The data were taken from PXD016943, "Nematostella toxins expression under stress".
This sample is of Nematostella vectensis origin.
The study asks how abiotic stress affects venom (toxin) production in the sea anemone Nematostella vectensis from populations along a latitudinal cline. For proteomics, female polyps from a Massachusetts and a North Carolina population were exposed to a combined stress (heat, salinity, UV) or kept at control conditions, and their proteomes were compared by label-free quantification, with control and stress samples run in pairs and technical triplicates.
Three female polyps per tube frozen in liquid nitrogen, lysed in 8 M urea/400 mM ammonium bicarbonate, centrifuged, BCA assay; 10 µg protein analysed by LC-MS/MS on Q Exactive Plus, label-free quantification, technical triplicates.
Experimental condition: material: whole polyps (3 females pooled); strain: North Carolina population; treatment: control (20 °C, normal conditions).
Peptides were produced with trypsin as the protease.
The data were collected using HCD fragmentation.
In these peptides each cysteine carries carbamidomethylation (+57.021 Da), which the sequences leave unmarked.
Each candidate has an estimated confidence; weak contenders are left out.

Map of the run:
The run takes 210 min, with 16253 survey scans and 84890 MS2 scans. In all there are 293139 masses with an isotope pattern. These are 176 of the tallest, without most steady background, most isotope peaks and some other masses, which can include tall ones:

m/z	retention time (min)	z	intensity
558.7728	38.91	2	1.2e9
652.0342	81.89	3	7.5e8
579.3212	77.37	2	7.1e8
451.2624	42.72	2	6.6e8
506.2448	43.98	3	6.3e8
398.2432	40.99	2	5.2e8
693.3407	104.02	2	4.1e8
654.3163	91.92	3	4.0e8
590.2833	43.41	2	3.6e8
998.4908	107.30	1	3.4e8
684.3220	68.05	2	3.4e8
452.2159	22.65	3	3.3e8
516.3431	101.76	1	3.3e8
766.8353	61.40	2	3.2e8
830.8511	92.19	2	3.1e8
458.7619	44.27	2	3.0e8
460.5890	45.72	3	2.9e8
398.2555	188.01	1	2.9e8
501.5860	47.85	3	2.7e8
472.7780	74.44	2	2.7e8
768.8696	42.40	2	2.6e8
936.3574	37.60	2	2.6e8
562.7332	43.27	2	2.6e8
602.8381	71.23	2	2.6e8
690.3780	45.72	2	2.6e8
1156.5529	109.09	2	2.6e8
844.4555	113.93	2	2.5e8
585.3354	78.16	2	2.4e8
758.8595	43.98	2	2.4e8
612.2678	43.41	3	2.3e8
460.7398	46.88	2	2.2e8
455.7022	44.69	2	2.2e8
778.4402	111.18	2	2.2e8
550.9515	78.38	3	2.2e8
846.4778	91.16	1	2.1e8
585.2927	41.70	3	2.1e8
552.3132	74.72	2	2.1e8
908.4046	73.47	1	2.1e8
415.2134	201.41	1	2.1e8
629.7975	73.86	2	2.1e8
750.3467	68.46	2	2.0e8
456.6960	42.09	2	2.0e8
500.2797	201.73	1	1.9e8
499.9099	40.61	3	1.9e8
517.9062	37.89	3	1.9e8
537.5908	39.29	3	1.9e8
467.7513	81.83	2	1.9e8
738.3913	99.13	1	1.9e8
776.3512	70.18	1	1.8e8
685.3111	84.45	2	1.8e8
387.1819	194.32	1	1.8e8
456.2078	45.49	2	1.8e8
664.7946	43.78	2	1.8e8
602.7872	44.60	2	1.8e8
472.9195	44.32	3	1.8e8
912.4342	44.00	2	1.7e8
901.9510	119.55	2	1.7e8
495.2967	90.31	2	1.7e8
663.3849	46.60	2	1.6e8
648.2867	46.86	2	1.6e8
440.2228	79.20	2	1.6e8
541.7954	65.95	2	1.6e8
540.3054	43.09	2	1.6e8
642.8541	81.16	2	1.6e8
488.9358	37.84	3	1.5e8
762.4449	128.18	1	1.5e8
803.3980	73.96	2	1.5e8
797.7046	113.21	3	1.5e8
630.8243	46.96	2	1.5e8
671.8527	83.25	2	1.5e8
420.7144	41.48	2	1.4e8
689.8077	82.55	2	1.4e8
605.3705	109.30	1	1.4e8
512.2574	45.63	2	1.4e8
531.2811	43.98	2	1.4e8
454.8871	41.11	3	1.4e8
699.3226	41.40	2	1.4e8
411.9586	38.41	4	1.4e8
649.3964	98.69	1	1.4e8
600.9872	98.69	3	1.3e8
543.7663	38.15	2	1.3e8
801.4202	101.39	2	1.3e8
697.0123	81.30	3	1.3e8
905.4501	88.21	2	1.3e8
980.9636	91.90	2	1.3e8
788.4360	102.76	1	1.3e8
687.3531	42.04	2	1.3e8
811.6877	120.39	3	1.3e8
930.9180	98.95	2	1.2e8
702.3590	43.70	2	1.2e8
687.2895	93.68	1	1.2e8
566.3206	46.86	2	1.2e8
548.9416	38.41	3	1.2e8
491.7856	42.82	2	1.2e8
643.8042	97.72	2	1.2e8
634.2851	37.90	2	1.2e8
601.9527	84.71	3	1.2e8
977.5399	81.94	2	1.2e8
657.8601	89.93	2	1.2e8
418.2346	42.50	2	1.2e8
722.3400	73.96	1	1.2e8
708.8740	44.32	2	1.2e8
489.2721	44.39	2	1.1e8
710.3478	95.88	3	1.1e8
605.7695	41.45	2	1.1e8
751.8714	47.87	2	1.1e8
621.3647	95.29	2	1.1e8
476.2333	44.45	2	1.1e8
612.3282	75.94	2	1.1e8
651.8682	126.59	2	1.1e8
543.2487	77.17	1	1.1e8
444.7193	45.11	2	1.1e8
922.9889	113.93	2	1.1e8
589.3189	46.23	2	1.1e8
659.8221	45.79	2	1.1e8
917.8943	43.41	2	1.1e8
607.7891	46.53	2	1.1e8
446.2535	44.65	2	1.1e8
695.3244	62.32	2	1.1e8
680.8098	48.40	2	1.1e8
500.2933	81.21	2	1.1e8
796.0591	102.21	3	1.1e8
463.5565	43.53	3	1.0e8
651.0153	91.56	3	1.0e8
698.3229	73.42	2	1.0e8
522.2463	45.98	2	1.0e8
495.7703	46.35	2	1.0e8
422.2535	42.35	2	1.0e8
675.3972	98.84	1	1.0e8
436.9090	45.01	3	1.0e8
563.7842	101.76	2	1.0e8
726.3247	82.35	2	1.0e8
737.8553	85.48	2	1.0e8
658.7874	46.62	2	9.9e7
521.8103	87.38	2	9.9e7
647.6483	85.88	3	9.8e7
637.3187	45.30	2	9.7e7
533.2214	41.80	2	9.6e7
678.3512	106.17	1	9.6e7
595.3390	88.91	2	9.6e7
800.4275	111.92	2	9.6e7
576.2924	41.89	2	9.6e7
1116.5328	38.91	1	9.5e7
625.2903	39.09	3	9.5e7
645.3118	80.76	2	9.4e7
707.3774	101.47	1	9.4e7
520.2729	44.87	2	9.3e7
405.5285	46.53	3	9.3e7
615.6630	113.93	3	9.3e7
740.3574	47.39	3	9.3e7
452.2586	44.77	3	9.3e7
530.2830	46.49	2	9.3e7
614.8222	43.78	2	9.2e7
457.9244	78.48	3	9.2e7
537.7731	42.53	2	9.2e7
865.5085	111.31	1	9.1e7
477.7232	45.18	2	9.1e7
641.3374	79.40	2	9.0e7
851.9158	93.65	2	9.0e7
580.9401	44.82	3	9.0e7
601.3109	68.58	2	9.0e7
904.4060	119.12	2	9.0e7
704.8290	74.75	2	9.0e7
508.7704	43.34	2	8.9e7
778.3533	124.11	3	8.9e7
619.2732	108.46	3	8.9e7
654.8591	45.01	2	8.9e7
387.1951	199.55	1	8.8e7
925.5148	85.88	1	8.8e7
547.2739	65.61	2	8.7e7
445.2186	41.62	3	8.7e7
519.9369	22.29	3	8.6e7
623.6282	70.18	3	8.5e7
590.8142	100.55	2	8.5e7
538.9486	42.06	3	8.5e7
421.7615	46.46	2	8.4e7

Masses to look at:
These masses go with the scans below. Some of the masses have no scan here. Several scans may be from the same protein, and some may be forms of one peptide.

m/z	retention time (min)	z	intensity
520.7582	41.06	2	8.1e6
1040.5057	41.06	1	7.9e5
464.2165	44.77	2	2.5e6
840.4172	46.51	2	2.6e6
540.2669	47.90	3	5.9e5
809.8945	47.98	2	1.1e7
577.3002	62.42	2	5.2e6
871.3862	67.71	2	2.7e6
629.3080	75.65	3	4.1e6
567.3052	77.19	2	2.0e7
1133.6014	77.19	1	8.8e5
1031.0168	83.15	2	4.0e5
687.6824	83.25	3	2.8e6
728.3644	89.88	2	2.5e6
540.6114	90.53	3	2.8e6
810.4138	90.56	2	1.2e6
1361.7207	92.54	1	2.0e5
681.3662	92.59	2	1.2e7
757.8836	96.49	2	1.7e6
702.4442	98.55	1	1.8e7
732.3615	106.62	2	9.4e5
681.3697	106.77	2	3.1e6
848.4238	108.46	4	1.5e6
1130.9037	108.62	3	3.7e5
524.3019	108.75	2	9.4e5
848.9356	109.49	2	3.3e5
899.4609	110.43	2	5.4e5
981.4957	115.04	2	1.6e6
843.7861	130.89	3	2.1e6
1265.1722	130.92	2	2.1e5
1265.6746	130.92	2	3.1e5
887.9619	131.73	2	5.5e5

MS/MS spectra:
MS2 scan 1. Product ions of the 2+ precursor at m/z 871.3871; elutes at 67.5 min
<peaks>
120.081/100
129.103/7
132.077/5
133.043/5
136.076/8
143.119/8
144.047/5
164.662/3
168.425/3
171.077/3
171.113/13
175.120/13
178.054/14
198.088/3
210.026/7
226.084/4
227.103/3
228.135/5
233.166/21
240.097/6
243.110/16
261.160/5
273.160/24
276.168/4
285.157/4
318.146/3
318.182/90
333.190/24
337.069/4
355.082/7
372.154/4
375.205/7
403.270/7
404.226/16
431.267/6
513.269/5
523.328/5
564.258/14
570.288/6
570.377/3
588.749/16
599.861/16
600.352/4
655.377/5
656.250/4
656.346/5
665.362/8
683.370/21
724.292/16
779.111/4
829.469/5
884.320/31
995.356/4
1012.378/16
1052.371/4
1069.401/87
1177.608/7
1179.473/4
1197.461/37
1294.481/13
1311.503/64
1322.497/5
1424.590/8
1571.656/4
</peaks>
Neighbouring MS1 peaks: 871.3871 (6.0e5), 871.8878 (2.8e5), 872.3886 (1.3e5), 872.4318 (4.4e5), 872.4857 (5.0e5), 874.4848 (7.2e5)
What it could be:
* GLFINQGQCCCAGTR (0.99)
Source protein: Aldehyde dehydrogenase domain-containing protein (NEMVEDRAFT_v1g245626, A7SJA5)
Ions assigned: 120.081 = imm(F); 133.043 = imm(C(cam)); 143.119 = a2; 171.113 = b2; 175.120 = y1; 228.135 = int(IN); 233.166 = int(LF-CO); 243.110 = int(NQ); 261.160 = int(LF); 276.168 = y2; 318.182 = b3; 333.190 = y3; 375.205 = int(FIN); 403.270 = a4; 404.226 = y4; 431.267 = b4; 564.258 = y5; 656.250 = y11^2; 656.346 = b6-NH3; 724.292 = y6; 884.320 = y7; 995.356 = y8-NH3; 1012.378 = y8; 1052.371 = y9-NH3; 1069.401 = y9; 1197.461 = y10; 1294.481 = y11-NH3; 1311.503 = y11; 1424.590 = y12; 1571.656 = y13

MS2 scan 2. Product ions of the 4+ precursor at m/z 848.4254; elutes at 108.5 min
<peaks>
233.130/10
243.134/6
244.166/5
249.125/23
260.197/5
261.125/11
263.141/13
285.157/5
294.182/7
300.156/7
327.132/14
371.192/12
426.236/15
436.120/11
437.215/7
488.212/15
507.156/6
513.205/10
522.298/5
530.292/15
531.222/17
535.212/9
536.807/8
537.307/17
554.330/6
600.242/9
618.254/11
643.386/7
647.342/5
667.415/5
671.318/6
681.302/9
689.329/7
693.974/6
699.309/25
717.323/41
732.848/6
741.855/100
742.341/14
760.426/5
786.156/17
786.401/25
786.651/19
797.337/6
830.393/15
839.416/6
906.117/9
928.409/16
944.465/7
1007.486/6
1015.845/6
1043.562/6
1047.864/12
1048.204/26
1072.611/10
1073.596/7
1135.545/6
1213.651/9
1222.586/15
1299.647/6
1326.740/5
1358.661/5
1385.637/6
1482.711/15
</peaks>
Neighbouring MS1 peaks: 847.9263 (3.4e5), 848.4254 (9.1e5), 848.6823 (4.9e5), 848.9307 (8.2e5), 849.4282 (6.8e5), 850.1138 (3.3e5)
What it could be: no peptide assigned

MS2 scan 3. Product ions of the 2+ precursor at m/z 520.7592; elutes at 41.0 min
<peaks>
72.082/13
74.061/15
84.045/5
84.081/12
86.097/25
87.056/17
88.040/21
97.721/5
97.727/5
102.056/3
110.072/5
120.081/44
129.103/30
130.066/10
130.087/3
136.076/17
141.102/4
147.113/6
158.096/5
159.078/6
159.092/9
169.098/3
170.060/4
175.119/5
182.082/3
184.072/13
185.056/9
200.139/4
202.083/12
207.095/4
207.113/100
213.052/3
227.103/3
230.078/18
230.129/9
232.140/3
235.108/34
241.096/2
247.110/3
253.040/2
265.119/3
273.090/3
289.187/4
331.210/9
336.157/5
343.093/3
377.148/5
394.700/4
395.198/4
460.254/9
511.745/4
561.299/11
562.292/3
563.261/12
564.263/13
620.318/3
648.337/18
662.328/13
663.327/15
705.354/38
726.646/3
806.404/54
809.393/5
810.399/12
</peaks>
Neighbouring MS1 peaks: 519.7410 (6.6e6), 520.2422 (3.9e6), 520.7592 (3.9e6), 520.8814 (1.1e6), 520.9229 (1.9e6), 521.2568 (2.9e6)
What it could be:
* SFTGSTEVGR (0.99)
Source protein: Aldehyde dehydrogenase domain-containing protein (NEMVEDRAFT_v1g245626, A7SJA5)
Ions assigned: 72.082 = imm(V); 74.061 = imm(T); 84.045 = imm(E-H2O); 102.056 = imm(E); 120.081 = imm(F); 159.078 = int(TG); 175.119 = y1; 207.113 = a2; 232.140 = y2; 235.108 = b2; 331.210 = y3; 336.157 = b3; 394.700 = y8-H2O^2; 395.198 = y8-NH3^2; 460.254 = y4; 511.745 = precursor-H2O^2; 561.299 = y5; 648.337 = y6; 705.354 = y7; 806.404 = y8

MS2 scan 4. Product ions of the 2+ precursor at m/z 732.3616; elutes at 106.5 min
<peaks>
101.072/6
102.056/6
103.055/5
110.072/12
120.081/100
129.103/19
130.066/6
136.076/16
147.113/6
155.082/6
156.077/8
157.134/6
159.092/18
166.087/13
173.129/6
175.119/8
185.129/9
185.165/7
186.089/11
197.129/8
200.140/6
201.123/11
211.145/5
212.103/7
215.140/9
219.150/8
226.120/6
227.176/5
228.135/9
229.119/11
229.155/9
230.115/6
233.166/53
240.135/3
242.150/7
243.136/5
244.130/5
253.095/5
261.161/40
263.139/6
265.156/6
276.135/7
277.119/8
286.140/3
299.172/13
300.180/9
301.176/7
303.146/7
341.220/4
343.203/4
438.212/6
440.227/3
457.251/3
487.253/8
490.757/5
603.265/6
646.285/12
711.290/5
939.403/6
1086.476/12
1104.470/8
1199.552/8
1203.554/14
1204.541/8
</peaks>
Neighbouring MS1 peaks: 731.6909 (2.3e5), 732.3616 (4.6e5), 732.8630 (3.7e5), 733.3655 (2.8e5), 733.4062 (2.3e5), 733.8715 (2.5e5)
What it could be:
* IFVEESIHDEFV (0.65)
Source protein: Aldehyde dehydrogenase domain-containing protein (NEMVEDRAFT_v1g245626, A7SJA5), if the peptide is right
Ions assigned: 102.056 = imm(E); 110.072 = imm(H); 120.081 = imm(F); 233.166 = a2; 261.161 = b2; 265.156 = y2; 646.285 = y5; 1086.476 = y9-H2O; 1104.470 = y9; 1199.552 = b10; 1203.554 = y10

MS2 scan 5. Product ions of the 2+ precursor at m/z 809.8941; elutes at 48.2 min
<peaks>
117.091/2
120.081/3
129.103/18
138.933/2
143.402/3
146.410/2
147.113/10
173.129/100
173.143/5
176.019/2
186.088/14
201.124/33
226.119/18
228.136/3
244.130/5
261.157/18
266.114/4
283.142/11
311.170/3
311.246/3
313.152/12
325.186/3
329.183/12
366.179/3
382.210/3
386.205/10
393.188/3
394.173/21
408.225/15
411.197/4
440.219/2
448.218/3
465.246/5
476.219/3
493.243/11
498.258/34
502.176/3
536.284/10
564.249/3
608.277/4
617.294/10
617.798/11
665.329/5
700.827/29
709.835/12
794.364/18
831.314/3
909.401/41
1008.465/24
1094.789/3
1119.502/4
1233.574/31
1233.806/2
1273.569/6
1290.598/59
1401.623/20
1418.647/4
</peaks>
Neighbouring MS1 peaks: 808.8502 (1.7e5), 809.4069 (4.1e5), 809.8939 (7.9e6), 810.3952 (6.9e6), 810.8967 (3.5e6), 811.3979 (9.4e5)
What it could be:
* TVQGPQVDEEQFNK (0.99)
Source protein: Aldehyde dehydrogenase domain-containing protein (NEMVEDRAFT_v1g245626, A7SJA5)
Ions assigned: 120.081 = imm(F); 129.103 = y1-H2O; 147.113 = y1; 173.129 = a2; 186.088 = int(QG); 201.124 = b2; 226.119 = int(PQ); 228.136 = int(VQ); 244.130 = y2-NH3; 261.157 = y2; 283.142 = int(QGP); 311.170 = b3-H2O; 325.186 = int(PQV); 329.183 = b3; 382.210 = int(VQGP); 386.205 = b4; 408.225 = y3; 411.197 = int(QGPQ); 465.246 = b5-H2O; 502.176 = int(DEEQ); 536.284 = y4; 617.294 = y10^2; 617.798 = y10^2 M+1; 665.329 = y5; 700.827 = y12-H2O^2; 709.835 = y12^2; 794.364 = y6; 909.401 = y7; 1008.465 = y8; 1119.502 = y9-NH3; 1233.574 = y10; 1273.569 = y11-NH3; 1290.598 = y11; 1401.623 = y12-NH3; 1418.647 = y12

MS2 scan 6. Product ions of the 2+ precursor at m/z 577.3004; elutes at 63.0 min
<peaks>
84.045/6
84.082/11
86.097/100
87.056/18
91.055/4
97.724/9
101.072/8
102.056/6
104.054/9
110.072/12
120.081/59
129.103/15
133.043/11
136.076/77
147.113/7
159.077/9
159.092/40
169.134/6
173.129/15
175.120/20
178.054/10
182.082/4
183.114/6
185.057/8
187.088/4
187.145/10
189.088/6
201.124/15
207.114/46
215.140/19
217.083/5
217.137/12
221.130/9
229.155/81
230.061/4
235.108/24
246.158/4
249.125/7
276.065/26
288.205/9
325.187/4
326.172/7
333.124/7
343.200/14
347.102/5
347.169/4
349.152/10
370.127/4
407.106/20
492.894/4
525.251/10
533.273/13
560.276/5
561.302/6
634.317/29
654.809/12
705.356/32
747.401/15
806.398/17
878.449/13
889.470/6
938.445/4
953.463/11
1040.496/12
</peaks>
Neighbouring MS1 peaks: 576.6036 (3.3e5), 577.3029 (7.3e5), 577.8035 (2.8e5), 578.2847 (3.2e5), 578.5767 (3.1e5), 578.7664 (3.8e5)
Against scan 3, this peptide measures about 113.08 Da heavier. The peaks in common include that scan's y1, y5, y7 and y8.
What it could be:
* ISFTGSTEVGR (0.99)
Source protein: Aldehyde dehydrogenase domain-containing protein (NEMVEDRAFT_v1g245626, A7SJA5)
Ions assigned: 84.045 = imm(E-H2O); 86.097 = imm(L/I); 102.056 = imm(E); 120.081 = imm(F); 173.129 = a2; 175.120 = y1; 183.114 = b2-H2O; 201.124 = b2; 561.302 = y5; 705.356 = y7; 806.398 = y8; 1040.496 = y10

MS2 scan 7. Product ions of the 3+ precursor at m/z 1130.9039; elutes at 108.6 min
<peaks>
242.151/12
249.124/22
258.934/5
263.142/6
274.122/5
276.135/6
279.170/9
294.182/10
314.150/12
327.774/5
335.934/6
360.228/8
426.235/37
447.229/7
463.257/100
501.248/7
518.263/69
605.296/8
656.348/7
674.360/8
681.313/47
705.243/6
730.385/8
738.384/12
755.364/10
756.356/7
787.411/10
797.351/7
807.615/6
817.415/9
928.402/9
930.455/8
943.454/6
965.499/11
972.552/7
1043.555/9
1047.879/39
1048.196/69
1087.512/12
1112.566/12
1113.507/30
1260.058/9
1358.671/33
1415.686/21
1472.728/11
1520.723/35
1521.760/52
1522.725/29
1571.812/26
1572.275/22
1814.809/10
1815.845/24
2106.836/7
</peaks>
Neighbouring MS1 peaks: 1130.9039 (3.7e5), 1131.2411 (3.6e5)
What it could be:
* TFPTLNPATEEKICDVSEADKADVDIAVAAAK via the M+1 peak (0.90)
Source protein: Aldehyde dehydrogenase domain-containing protein (NEMVEDRAFT_v1g245626, A7SJA5)
Ions assigned: 249.124 = b2; 360.228 = y4; 447.229 = b4; 656.348 = b6-H2O; 674.360 = b6; 787.411 = y16^2; 943.454 = b17-H2O^2; 972.552 = y10; 1043.555 = y11; 1358.671 = y26^2; 1415.686 = y27^2

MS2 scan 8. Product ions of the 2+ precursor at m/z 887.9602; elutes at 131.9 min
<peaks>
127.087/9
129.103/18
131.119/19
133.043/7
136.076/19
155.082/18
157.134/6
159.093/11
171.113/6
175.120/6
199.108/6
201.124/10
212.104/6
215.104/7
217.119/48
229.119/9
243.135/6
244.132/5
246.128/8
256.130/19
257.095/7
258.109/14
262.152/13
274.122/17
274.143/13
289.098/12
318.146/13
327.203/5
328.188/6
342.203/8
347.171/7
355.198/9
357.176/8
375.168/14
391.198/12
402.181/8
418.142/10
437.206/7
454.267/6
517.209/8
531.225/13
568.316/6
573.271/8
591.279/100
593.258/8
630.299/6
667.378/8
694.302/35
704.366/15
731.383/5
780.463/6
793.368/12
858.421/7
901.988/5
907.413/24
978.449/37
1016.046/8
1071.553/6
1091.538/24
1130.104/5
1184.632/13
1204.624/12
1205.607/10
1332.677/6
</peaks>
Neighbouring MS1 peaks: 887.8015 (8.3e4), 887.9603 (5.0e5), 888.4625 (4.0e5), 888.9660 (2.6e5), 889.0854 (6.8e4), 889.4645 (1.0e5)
What it could be:
* EAGFPTGVVNVLPGYGPT (0.90)
Source protein: Aldehyde dehydrogenase domain-containing protein (NEMVEDRAFT_v1g245626, A7SJA5)
Ions assigned: 136.076 = imm(Y); 199.108 = y2-H2O; 217.119 = y2; 256.130 = y3-H2O; 258.109 = b3; 274.143 = y3; 318.146 = int(PGY); 327.203 = int(NVL); 355.198 = int(PTGV); 375.168 = int(PGYG); 437.206 = y4; 454.267 = int(PTGVV); 568.316 = int(PTGVVN); 573.271 = y6-H2O; 591.279 = y6; 704.366 = y7; 1071.553 = b11; 1184.632 = b12

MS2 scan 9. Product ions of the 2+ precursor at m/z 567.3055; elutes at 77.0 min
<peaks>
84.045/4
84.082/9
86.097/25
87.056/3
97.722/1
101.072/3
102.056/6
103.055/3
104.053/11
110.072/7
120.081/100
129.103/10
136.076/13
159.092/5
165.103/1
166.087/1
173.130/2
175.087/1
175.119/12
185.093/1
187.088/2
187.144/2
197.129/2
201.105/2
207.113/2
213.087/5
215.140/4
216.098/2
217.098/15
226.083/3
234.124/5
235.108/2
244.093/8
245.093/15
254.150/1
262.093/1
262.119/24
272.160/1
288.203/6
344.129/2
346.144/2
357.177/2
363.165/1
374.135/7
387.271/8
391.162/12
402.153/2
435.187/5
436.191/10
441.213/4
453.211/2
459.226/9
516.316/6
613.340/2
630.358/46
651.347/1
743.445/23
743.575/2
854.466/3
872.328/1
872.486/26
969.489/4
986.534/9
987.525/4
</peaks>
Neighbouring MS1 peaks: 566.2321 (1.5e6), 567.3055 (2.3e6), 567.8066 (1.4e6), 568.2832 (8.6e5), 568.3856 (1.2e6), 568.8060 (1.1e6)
What it could be:
* FNEINEVIR (0.99)
Source protein: Aldehyde dehydrogenase domain-containing protein (NEMVEDRAFT_v1g245626, A7SJA5)
Ions assigned: 84.045 = imm(E-H2O); 86.097 = imm(L/I); 87.056 = imm(N); 102.056 = imm(E); 120.081 = imm(F); 175.119 = y1; 216.098 = int(NE-CO); 226.083 = int(NE-H2O); 234.124 = a2; 244.093 = int(NE); 245.093 = b2-NH3; 262.119 = b2; 288.203 = y2; 357.177 = int(NEI); 363.165 = a3; 374.135 = b3-NH3; 387.271 = y3; 391.162 = b3; 516.316 = y4; 630.358 = y5; 743.445 = y6; 872.486 = y7; 986.534 = y8

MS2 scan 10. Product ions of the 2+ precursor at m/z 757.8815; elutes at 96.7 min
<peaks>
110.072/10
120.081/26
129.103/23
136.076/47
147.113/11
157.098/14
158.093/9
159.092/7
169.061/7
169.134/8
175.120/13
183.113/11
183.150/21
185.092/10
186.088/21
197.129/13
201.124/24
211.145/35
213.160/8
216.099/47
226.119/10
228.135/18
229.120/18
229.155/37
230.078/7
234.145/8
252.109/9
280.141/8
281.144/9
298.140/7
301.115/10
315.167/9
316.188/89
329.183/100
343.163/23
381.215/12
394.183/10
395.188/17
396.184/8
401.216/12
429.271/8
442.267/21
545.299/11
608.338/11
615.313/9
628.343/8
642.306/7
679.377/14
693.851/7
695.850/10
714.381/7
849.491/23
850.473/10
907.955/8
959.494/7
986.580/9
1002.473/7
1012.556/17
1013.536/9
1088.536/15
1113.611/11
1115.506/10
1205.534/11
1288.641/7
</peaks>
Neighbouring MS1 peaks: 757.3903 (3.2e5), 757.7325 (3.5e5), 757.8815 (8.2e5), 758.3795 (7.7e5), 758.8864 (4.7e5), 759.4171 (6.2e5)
What it could be:
* ANDTTYGLAGAVFSK (0.99)
Source protein: Aldehyde dehydrogenase domain-containing protein (NEMVEDRAFT_v1g245626, A7SJA5)
Ions assigned: 120.081 = imm(F); 129.103 = y1-H2O; 136.076 = imm(Y); 147.113 = y1; 158.093 = a2; 169.061 = b2-NH3; 186.088 = b2; 228.135 = int(GAV); 234.145 = y2; 301.115 = b3; 381.215 = y3; 608.338 = y6; 679.377 = y7; 849.491 = y9; 1012.556 = y10; 1113.611 = y11

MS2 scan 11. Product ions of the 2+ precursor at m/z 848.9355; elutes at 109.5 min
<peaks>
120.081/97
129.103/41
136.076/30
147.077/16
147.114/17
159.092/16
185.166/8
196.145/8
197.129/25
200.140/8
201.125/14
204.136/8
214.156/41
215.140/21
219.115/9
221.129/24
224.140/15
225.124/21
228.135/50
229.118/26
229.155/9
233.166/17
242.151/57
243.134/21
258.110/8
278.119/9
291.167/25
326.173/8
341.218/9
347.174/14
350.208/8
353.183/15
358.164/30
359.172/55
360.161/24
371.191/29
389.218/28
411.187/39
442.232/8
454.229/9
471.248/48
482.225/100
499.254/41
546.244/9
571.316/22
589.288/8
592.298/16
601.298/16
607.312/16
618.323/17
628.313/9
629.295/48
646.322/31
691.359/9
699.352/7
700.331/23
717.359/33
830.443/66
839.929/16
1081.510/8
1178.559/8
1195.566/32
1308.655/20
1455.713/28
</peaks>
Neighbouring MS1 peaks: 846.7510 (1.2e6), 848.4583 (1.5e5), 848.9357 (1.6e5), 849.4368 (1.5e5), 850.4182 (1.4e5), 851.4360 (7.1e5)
What it could be:
* QLFINNEFVDSVSGK (0.99)
Source protein: Aldehyde dehydrogenase domain-containing protein (NEMVEDRAFT_v1g245626, A7SJA5)
Ions assigned: 120.081 = imm(F); 129.103 = y1-H2O; 147.114 = y1; 204.136 = y2; 214.156 = a2; 224.140 = b2-H2O; 225.124 = b2-NH3; 242.151 = b2; 291.167 = y3; 389.218 = b3; 589.288 = y11-H2O^2; 592.298 = y6; 646.322 = y12-NH3^2; 691.359 = y7; 839.929 = precursor-H2O^2; 1081.510 = y10; 1195.566 = y11; 1308.655 = y12; 1455.713 = y13

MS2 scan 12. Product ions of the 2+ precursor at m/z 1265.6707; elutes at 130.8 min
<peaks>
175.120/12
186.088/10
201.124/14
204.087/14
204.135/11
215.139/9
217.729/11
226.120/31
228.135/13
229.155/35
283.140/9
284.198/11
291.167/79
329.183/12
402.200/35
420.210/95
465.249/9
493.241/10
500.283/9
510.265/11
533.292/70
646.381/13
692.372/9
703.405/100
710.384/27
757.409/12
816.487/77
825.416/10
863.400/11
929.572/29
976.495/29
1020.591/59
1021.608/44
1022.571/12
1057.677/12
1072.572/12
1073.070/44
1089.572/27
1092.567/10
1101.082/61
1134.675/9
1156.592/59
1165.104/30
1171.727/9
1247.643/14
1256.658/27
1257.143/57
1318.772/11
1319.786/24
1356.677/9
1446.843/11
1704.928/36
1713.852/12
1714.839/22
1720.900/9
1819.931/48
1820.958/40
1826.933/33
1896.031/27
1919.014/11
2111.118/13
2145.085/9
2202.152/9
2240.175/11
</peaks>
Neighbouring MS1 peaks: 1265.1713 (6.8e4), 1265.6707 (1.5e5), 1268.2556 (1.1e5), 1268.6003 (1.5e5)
What it could be:
* TVQGPQVDEEQFNKILGLIESGK via the M+1 peak (0.99)
Source protein: Aldehyde dehydrogenase domain-containing protein (NEMVEDRAFT_v1g245626, A7SJA5)
Ions assigned: 186.088 = int(QG); 201.124 = b2; 204.135 = y2; 226.120 = int(PQ); 228.135 = int(VQ); 283.140 = int(QGP); 284.198 = int(ILG); 291.167 = y3; 329.183 = b3; 402.200 = y4-H2O; 420.210 = y4; 465.249 = b5-H2O; 533.292 = y5; 646.381 = y6; 692.372 = b7-H2O; 703.405 = y7; 710.384 = b7; 816.487 = y8; 825.416 = b8; 929.572 = y9; 1057.677 = y10; 1072.572 = y19^2; 1073.070 = y19^2 M+1; 1092.567 = y20-NH3^2; 1101.082 = y20^2; 1156.592 = y21-NH3^2; 1165.104 = y21^2; 1171.727 = y11; 1256.658 = precursor-NH3^2; 1318.772 = y12; 1319.786 = y12 M+1; 1446.843 = y13; 1704.928 = y15; 1713.852 = b15; 1819.931 = y16; 1826.933 = b16; 1919.014 = y17

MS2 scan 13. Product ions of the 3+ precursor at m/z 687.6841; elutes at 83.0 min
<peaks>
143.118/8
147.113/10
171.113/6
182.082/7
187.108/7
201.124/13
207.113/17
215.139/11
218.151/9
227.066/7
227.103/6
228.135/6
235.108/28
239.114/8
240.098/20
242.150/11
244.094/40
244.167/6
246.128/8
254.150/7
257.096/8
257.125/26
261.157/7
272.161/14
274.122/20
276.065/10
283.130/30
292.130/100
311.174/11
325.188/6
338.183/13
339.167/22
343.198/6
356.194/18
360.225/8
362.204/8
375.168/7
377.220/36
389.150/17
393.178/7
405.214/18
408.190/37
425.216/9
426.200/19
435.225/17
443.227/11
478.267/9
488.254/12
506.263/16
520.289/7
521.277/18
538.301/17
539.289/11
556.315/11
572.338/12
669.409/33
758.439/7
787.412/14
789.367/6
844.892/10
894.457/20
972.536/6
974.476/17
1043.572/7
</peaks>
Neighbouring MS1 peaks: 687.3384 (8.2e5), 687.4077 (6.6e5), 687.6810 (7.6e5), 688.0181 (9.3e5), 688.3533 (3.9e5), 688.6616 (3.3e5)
What it could be:
* ICDVSEADKADVDIAVAAAK (0.99)
Source protein: Aldehyde dehydrogenase domain-containing protein (NEMVEDRAFT_v1g245626, A7SJA5)
Ions assigned: 147.113 = y1; 201.124 = y2-NH3; 218.151 = y2; 246.128 = a2; 272.161 = y3-NH3; 274.122 = b2; 343.198 = y4-NH3; 360.225 = y4; 389.150 = b3; 758.439 = y8; 787.412 = y16^2; 894.457 = y18^2; 972.536 = y10; 974.476 = y19^2; 1043.572 = y11

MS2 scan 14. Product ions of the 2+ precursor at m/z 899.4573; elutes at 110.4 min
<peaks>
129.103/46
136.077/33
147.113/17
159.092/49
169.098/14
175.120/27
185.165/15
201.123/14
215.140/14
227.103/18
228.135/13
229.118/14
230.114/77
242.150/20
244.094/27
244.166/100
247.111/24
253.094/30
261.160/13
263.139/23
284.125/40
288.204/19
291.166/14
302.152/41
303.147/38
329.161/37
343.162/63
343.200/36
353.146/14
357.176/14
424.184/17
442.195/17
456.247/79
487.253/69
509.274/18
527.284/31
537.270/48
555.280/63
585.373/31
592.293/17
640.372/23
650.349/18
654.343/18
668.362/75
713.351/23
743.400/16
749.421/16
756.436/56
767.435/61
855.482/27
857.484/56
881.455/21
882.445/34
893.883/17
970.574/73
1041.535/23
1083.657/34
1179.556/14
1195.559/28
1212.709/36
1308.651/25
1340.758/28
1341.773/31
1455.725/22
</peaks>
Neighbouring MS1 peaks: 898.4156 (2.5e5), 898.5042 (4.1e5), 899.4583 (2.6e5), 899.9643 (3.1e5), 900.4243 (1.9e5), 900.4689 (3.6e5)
Against scan 11, this peptide measures about 101.04 Da heavier. Recurring here: scan 11's y1, y3, y6, y11, y12 and y13. Moved by the same mass: scan 11's b2 to 343.200 (b3 here).
What it could be:
* TQLFINNEFVDSVSGK (0.85)
Source protein: Aldehyde dehydrogenase domain-containing protein (NEMVEDRAFT_v1g245626, A7SJA5)
Ions assigned: 129.103 = y1-H2O; 147.113 = y1; 230.114 = b2; 291.166 = y3; 343.200 = b3; 592.293 = y6; 1195.559 = y11; 1308.651 = y12; 1455.725 = y13

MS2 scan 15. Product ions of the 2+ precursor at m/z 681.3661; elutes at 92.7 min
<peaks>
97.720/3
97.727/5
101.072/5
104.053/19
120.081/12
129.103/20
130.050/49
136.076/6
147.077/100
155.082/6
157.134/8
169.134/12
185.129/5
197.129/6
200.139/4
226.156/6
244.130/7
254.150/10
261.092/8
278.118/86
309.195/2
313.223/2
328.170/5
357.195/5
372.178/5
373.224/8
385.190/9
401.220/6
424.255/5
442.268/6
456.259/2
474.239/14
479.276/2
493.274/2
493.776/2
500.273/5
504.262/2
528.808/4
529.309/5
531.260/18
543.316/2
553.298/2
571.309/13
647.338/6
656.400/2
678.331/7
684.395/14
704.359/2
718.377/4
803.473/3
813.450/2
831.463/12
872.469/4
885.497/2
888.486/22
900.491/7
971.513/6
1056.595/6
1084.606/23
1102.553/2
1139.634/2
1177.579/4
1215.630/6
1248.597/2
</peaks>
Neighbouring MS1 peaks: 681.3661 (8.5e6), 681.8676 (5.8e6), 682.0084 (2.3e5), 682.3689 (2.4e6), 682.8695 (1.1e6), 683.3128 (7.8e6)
What it could be:
* IAKEEIFGPVMQ (0.99)
Source protein: Aldehyde dehydrogenase domain-containing protein (NEMVEDRAFT_v1g245626, A7SJA5)
Ions assigned: 101.072 = imm(Q); 104.053 = imm(M); 120.081 = imm(F); 130.050 = y1-NH3; 147.077 = y1; 155.082 = int(GP); 157.134 = a2; 169.134 = int(PV-CO); 185.129 = b2; 197.129 = int(PV); 200.139 = int(AK); 254.150 = int(GPV); 261.092 = y2-NH3; 278.118 = y2; 313.223 = b3; 328.170 = int(PVM); 372.178 = int(EEI); 385.190 = int(GPVM); 401.220 = int(FGPV); 424.255 = b4-H2O; 442.268 = b4; 474.239 = y4; 493.274 = b9^2; 493.776 = b9^2 M+1; 500.273 = int(KEEI); 531.260 = y5; 543.316 = a5; 553.298 = b5-H2O; 571.309 = b5; 656.400 = a6; 678.331 = y6; 684.395 = b6; 803.473 = a7; 813.450 = b7-H2O; 831.463 = b7; 888.486 = b8; 1084.606 = b10

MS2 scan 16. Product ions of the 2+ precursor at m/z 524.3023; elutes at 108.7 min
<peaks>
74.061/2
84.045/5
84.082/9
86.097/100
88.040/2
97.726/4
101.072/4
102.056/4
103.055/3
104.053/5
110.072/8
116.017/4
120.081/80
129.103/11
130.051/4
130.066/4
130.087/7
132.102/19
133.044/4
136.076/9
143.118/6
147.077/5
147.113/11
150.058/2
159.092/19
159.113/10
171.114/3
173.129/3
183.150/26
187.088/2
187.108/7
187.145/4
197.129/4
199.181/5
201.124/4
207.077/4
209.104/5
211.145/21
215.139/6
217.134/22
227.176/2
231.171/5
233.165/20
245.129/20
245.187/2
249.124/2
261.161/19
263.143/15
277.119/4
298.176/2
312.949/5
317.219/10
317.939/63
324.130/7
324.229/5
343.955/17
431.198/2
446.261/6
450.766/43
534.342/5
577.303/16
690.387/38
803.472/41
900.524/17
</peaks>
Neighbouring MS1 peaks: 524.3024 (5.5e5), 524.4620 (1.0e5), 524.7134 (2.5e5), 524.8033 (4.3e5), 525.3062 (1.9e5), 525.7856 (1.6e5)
What it could be:
* FPLLMEGLK (0.99)
Source protein: Aldehyde dehydrogenase domain-containing protein (NEMVEDRAFT_v1g245626, A7SJA5)
Ions assigned: 84.045 = imm(E-H2O); 84.082 = imm(K-NH3); 86.097 = imm(L/I); 102.056 = imm(E); 104.053 = imm(M); 120.081 = imm(F); 129.103 = y1-H2O; 130.087 = y1-NH3; 143.118 = int(GL-CO); 147.113 = y1; 171.114 = int(GL); 183.150 = int(PL-CO); 199.181 = int(LL-CO); 211.145 = int(PL); 217.134 = a2; 227.176 = int(LL); 245.129 = b2; 317.219 = y3; 324.229 = int(PLL); 431.198 = int(LMEG); 446.261 = y4; 450.766 = y8^2; 577.303 = y5; 690.387 = y6; 803.472 = y7; 900.524 = y8

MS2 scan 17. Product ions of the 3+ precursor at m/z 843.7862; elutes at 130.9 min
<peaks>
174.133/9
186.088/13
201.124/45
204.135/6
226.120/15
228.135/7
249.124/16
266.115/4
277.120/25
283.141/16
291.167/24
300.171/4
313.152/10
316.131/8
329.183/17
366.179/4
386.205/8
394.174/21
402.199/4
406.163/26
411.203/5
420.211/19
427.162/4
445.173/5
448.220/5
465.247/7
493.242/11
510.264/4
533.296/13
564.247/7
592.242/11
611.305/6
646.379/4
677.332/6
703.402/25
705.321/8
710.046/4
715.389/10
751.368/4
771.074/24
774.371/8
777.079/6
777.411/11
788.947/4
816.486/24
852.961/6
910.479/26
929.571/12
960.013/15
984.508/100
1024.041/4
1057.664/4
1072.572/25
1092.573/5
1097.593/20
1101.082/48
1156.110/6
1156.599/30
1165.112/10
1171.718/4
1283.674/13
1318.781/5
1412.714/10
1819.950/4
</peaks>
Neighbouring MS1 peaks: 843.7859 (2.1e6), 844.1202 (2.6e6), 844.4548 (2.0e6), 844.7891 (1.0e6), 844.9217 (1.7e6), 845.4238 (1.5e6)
Relative to scan 5, this peptide measures about 910.56 Da heavier. Shared peaks include that scan's b2, b3 and b4. Moved by the same mass, divided by the ion's charge: scan 5's y1 to 1057.664 (y10 here), y2 to 1171.718 (y11 here), y3 to 1318.781 (y12 here), y7 to 1819.950 (y16 here), y10^2 to 1072.572 (y19^2 here).
What it could be:
* TVQGPQVDEEQFNKILGLIESGK (0.99)
Source protein: Aldehyde dehydrogenase domain-containing protein (NEMVEDRAFT_v1g245626, A7SJA5)
Ions assigned: 186.088 = int(QG); 201.124 = b2; 204.135 = y2; 226.120 = int(PQ); 228.135 = int(VQ); 283.141 = int(QGP); 291.167 = y3; 329.183 = b3; 386.205 = b4; 402.199 = y4-H2O; 411.203 = int(QGPQ); 420.211 = y4; 465.247 = b5-H2O; 533.296 = y5; 646.379 = y6; 703.402 = y7; 777.079 = y21^3; 777.411 = y21^3 M+1; 816.486 = y8; 852.961 = y15^2; 910.479 = y16^2; 929.571 = y9; 960.013 = y17^2; 1024.041 = y18^2; 1057.664 = y10; 1072.572 = y19^2; 1092.573 = y20-NH3^2; 1101.082 = y20^2; 1156.110 = y21-H2O^2; 1156.599 = y21-NH3^2; 1165.112 = y21^2; 1171.718 = y11; 1318.781 = y12; 1819.950 = y16

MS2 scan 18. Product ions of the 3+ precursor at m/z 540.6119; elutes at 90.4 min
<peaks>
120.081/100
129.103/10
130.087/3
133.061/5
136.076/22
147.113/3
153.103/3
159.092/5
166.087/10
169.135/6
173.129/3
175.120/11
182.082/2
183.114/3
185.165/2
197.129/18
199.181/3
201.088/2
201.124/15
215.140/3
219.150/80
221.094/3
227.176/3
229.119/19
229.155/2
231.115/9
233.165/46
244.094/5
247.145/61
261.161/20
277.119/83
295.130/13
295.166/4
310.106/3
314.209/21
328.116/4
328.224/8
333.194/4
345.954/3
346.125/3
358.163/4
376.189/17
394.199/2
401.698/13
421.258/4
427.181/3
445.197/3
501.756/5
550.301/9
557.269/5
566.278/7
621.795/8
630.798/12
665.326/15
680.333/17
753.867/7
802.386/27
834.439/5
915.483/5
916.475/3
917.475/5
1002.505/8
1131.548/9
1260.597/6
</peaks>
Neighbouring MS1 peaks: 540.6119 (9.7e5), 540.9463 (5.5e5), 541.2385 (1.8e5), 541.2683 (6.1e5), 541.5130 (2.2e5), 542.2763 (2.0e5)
What it could be:
* IFVEESIHDEFVR (0.99)
Source protein: Aldehyde dehydrogenase domain-containing protein (NEMVEDRAFT_v1g245626, A7SJA5)
Ions assigned: 120.081 = imm(F); 173.129 = int(SI-CO); 175.120 = y1; 183.114 = int(SI-H2O); 201.124 = int(SI); 219.150 = int(FV-CO); 229.119 = int(VE); 233.165 = a2; 247.145 = int(FV); 261.161 = b2; 277.119 = int(EF); 328.116 = int(EES-H2O); 346.125 = int(EES); 358.163 = int(VEE); 376.189 = int(FVE); 401.698 = y6^2; 421.258 = y3; 445.197 = int(VEES); 501.756 = y8^2; 550.301 = y4; 557.269 = y9-H2O^2; 566.278 = y9^2; 621.795 = y10-H2O^2; 630.798 = y10^2; 665.326 = y5; 680.333 = y11^2; 753.867 = y12^2; 802.386 = y6; 1002.505 = y8; 1131.548 = y9; 1260.597 = y10

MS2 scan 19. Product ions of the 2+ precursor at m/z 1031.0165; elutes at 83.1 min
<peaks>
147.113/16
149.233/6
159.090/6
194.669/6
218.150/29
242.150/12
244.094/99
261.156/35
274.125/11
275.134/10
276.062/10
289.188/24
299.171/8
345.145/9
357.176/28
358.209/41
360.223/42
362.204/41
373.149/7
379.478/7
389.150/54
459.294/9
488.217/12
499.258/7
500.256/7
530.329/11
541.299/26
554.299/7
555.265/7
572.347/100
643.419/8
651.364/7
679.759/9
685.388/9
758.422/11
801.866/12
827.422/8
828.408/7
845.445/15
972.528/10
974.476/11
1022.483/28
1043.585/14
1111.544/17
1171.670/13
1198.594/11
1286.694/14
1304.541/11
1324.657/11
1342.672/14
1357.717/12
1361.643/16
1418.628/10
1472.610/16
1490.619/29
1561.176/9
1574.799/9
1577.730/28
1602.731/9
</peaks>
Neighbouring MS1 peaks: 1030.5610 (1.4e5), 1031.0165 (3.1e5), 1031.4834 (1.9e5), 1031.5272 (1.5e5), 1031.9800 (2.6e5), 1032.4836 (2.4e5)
Same neutral mass as scan 13, in a different charge state and at about the same time. Shared peaks include that scan's b2, b3, y1, y2, y4, y10, y11 and y19^2.
What it could be:
* ICDVSEADKADVDIAVAAAK (0.99)
Source protein: Aldehyde dehydrogenase domain-containing protein (NEMVEDRAFT_v1g245626, A7SJA5)
Ions assigned: 147.113 = y1; 218.150 = y2; 242.150 = int(AVA); 274.125 = b2; 289.188 = y3; 360.223 = y4; 389.150 = b3; 459.294 = y5; 488.217 = b4; 530.329 = y6; 643.419 = y7; 801.866 = b15^2; 972.528 = y10; 974.476 = y19^2; 1022.483 = precursor-NH3^2; 1043.585 = y11; 1171.670 = y12; 1286.694 = y13; 1357.717 = y14; 1418.628 = b13; 1602.731 = b15
Further peaks fit a co-eluting peptide: DQIQSEYSHESWPITGGK (2+), giving 244.094 = b2; 261.156 = y3; 357.176 = b3; 362.204 = y4; 758.422 = y7; 1304.541 = b11; 1361.643 = y12; 1490.619 = b12; 1577.730 = y14

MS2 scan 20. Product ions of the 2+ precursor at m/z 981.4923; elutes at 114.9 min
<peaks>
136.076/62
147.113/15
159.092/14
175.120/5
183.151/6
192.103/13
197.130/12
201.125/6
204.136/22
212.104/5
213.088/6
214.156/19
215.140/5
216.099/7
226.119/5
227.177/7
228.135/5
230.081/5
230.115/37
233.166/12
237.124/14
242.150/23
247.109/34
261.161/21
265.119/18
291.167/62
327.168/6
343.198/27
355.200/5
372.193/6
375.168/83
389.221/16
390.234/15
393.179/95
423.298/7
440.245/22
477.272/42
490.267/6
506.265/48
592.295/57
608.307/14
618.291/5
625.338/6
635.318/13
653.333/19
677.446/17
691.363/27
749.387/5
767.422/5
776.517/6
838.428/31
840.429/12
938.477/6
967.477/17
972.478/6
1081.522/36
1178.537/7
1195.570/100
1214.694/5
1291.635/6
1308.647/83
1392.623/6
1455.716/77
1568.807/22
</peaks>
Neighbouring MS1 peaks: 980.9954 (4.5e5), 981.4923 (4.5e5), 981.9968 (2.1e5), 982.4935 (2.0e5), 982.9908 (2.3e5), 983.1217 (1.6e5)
What it could be:
* YTQLFINNEFVDSVSGK via the M+1 peak (0.99)
Source protein: Aldehyde dehydrogenase domain-containing protein (NEMVEDRAFT_v1g245626, A7SJA5)
Ions assigned: 136.076 = imm(Y); 147.113 = y1; 204.136 = y2; 212.104 = int(TQ-H2O); 214.156 = int(QL-CO); 228.135 = int(IN); 230.115 = int(TQ); 233.166 = int(LF-CO); 237.124 = a2; 242.150 = int(QL); 247.109 = b2-H2O; 261.161 = int(LF); 265.119 = b2; 291.167 = y3; 343.198 = int(TQL); 375.168 = b3-H2O; 389.221 = int(QLF); 390.234 = y4; 393.179 = b3; 477.272 = y5; 490.267 = int(TQLF); 506.265 = b4; 592.295 = y6; 625.338 = a5; 635.318 = b5-H2O; 653.333 = b5; 691.363 = y7; 749.387 = b6-NH3; 838.428 = y8; 840.429 = y15-NH3^2; 967.477 = y9; 972.478 = precursor-NH3^2; 1081.522 = y10; 1178.537 = y11-NH3; 1195.570 = y11; 1291.635 = y12-NH3; 1308.647 = y12; 1455.716 = y13; 1568.807 = y14

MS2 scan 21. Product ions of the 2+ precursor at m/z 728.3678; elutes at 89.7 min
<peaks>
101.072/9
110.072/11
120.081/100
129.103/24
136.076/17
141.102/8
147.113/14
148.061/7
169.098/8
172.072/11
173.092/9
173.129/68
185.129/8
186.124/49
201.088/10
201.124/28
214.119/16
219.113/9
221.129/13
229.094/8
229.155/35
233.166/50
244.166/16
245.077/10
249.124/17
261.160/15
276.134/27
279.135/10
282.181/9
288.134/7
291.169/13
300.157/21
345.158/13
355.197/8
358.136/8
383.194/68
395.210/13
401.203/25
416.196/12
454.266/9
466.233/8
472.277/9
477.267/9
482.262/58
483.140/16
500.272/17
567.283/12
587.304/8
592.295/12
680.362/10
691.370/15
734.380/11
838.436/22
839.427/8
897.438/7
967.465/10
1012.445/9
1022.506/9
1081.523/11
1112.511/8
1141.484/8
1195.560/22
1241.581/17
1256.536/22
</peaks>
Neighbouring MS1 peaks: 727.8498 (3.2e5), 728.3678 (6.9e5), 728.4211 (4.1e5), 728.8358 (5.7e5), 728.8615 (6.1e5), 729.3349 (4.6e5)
Against scan 11, this peptide measures about 241.14 Da lighter. Recurring here: scan 11's y1, y3, y6, y7, y10 and y11.
What it could be:
* FINNEFVDSVSGK (0.99)
Source protein: Aldehyde dehydrogenase domain-containing protein (NEMVEDRAFT_v1g245626, A7SJA5)
Ions assigned: 120.081 = imm(F); 129.103 = y1-H2O; 147.113 = y1; 186.124 = y2-H2O; 233.166 = a2; 261.160 = b2; 288.134 = y6-NH3^2; 291.169 = y3; 358.136 = int(NNE); 401.203 = int(VDSV); 477.267 = y5; 592.295 = y6; 691.370 = y7; 838.436 = y8; 967.465 = y9; 1081.523 = y10; 1195.560 = y11

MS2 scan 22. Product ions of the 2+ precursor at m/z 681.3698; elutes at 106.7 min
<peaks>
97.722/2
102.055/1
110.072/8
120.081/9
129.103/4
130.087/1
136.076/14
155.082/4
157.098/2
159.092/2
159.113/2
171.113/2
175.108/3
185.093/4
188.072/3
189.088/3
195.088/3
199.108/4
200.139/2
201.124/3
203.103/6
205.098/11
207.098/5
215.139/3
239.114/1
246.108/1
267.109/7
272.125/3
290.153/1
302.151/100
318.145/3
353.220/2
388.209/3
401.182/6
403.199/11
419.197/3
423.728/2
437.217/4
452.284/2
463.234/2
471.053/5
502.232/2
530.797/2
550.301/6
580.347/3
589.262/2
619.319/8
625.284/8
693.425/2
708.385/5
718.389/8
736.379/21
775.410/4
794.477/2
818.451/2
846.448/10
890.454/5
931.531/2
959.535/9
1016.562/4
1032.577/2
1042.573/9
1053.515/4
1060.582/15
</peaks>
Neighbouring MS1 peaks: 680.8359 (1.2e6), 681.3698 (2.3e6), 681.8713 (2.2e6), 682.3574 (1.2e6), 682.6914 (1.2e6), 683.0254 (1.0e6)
What it could be:
* HEPVGVVGAITPW (0.99)
Source protein: Aldehyde dehydrogenase domain-containing protein (NEMVEDRAFT_v1g245626, A7SJA5)
Ions assigned: 102.055 = imm(E); 110.072 = imm(H); 129.103 = int(VG-CO); 157.098 = int(VG); 159.092 = imm(W); 171.113 = int(TP-CO); 199.108 = int(TP); 205.098 = y1; 215.139 = int(IT); 239.114 = a2; 267.109 = b2; 302.151 = y2; 353.220 = int(PVGV); 388.209 = b8^2; 403.199 = y3; 423.728 = b9^2; 452.284 = int(PVGVV); 463.234 = b4; 530.797 = b11^2; 619.319 = b6; 718.389 = b7; 775.410 = b8; 818.451 = a9; 846.448 = b9; 959.535 = b10; 1042.573 = b11-H2O; 1060.582 = b11

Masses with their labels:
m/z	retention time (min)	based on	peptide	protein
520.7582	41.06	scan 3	SFTGSTEVGR	Aldehyde dehydrogenase domain-containing protein (A7SJA5)
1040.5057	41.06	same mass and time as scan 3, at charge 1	SFTGSTEVGR	Aldehyde dehydrogenase domain-containing protein (A7SJA5)
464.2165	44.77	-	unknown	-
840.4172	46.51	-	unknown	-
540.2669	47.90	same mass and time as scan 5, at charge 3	TVQGPQVDEEQFNK	Aldehyde dehydrogenase domain-containing protein (A7SJA5)
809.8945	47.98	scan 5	TVQGPQVDEEQFNK	Aldehyde dehydrogenase domain-containing protein (A7SJA5)
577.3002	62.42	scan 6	ISFTGSTEVGR	Aldehyde dehydrogenase domain-containing protein (A7SJA5)
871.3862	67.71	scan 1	GLFINQGQCCCAGTR	Aldehyde dehydrogenase domain-containing protein (A7SJA5)
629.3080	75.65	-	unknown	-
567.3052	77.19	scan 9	FNEINEVIR	Aldehyde dehydrogenase domain-containing protein (A7SJA5)
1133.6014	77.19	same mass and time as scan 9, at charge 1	FNEINEVIR	Aldehyde dehydrogenase domain-containing protein (A7SJA5)
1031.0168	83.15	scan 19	ICDVSEADKADVDIAVAAAK	Aldehyde dehydrogenase domain-containing protein (A7SJA5)
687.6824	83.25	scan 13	ICDVSEADKADVDIAVAAAK	Aldehyde dehydrogenase domain-containing protein (A7SJA5)
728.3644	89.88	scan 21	FINNEFVDSVSGK	Aldehyde dehydrogenase domain-containing protein (A7SJA5)
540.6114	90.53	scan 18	IFVEESIHDEFVR	Aldehyde dehydrogenase domain-containing protein (A7SJA5)
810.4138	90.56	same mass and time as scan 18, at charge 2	IFVEESIHDEFVR	Aldehyde dehydrogenase domain-containing protein (A7SJA5)
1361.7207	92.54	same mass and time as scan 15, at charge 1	IAKEEIFGPVMQ	Aldehyde dehydrogenase domain-containing protein (A7SJA5)
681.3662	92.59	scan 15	IAKEEIFGPVMQ	Aldehyde dehydrogenase domain-containing protein (A7SJA5)
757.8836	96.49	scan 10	ANDTTYGLAGAVFSK	Aldehyde dehydrogenase domain-containing protein (A7SJA5)
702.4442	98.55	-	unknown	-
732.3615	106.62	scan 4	IFVEESIHDEFV (uncertain)	Aldehyde dehydrogenase domain-containing protein (A7SJA5), if the peptide is right
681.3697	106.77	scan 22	HEPVGVVGAITPW	Aldehyde dehydrogenase domain-containing protein (A7SJA5)
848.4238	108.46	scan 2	unknown	-
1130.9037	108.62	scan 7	TFPTLNPATEEKICDVSEADKADVDIAVAAAK via the M+1 peak	Aldehyde dehydrogenase domain-containing protein (A7SJA5)
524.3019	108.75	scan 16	FPLLMEGLK	Aldehyde dehydrogenase domain-containing protein (A7SJA5)
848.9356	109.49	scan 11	QLFINNEFVDSVSGK	Aldehyde dehydrogenase domain-containing protein (A7SJA5)
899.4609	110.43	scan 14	TQLFINNEFVDSVSGK	Aldehyde dehydrogenase domain-containing protein (A7SJA5)
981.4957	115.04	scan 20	YTQLFINNEFVDSVSGK via the M+1 peak	Aldehyde dehydrogenase domain-containing protein (A7SJA5)
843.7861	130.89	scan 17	TVQGPQVDEEQFNKILGLIESGK	Aldehyde dehydrogenase domain-containing protein (A7SJA5)
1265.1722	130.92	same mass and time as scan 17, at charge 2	TVQGPQVDEEQFNKILGLIESGK	Aldehyde dehydrogenase domain-containing protein (A7SJA5)
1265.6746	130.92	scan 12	TVQGPQVDEEQFNKILGLIESGK via the M+1 peak	Aldehyde dehydrogenase domain-containing protein (A7SJA5)
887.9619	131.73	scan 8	EAGFPTGVVNVLPGYGPT	Aldehyde dehydrogenase domain-containing protein (A7SJA5)

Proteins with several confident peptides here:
- Scans 1, 3, 5, 6, 7, 8, 9, 10, 11, 12, 13, 14, 15, 16, 17, 18, 19, 20, 21 and 22: 18 peptides of Aldehyde dehydrogenase domain-containing protein (NEMVEDRAFT_v1g245626, A7SJA5). These scans cover residues 8-56, 144-156, 158-166, 198-215, 229-239, 281-308, 327-349, 383-394, 398-406 and 408-422 of its 460 residues. Scan 4 may belong here too.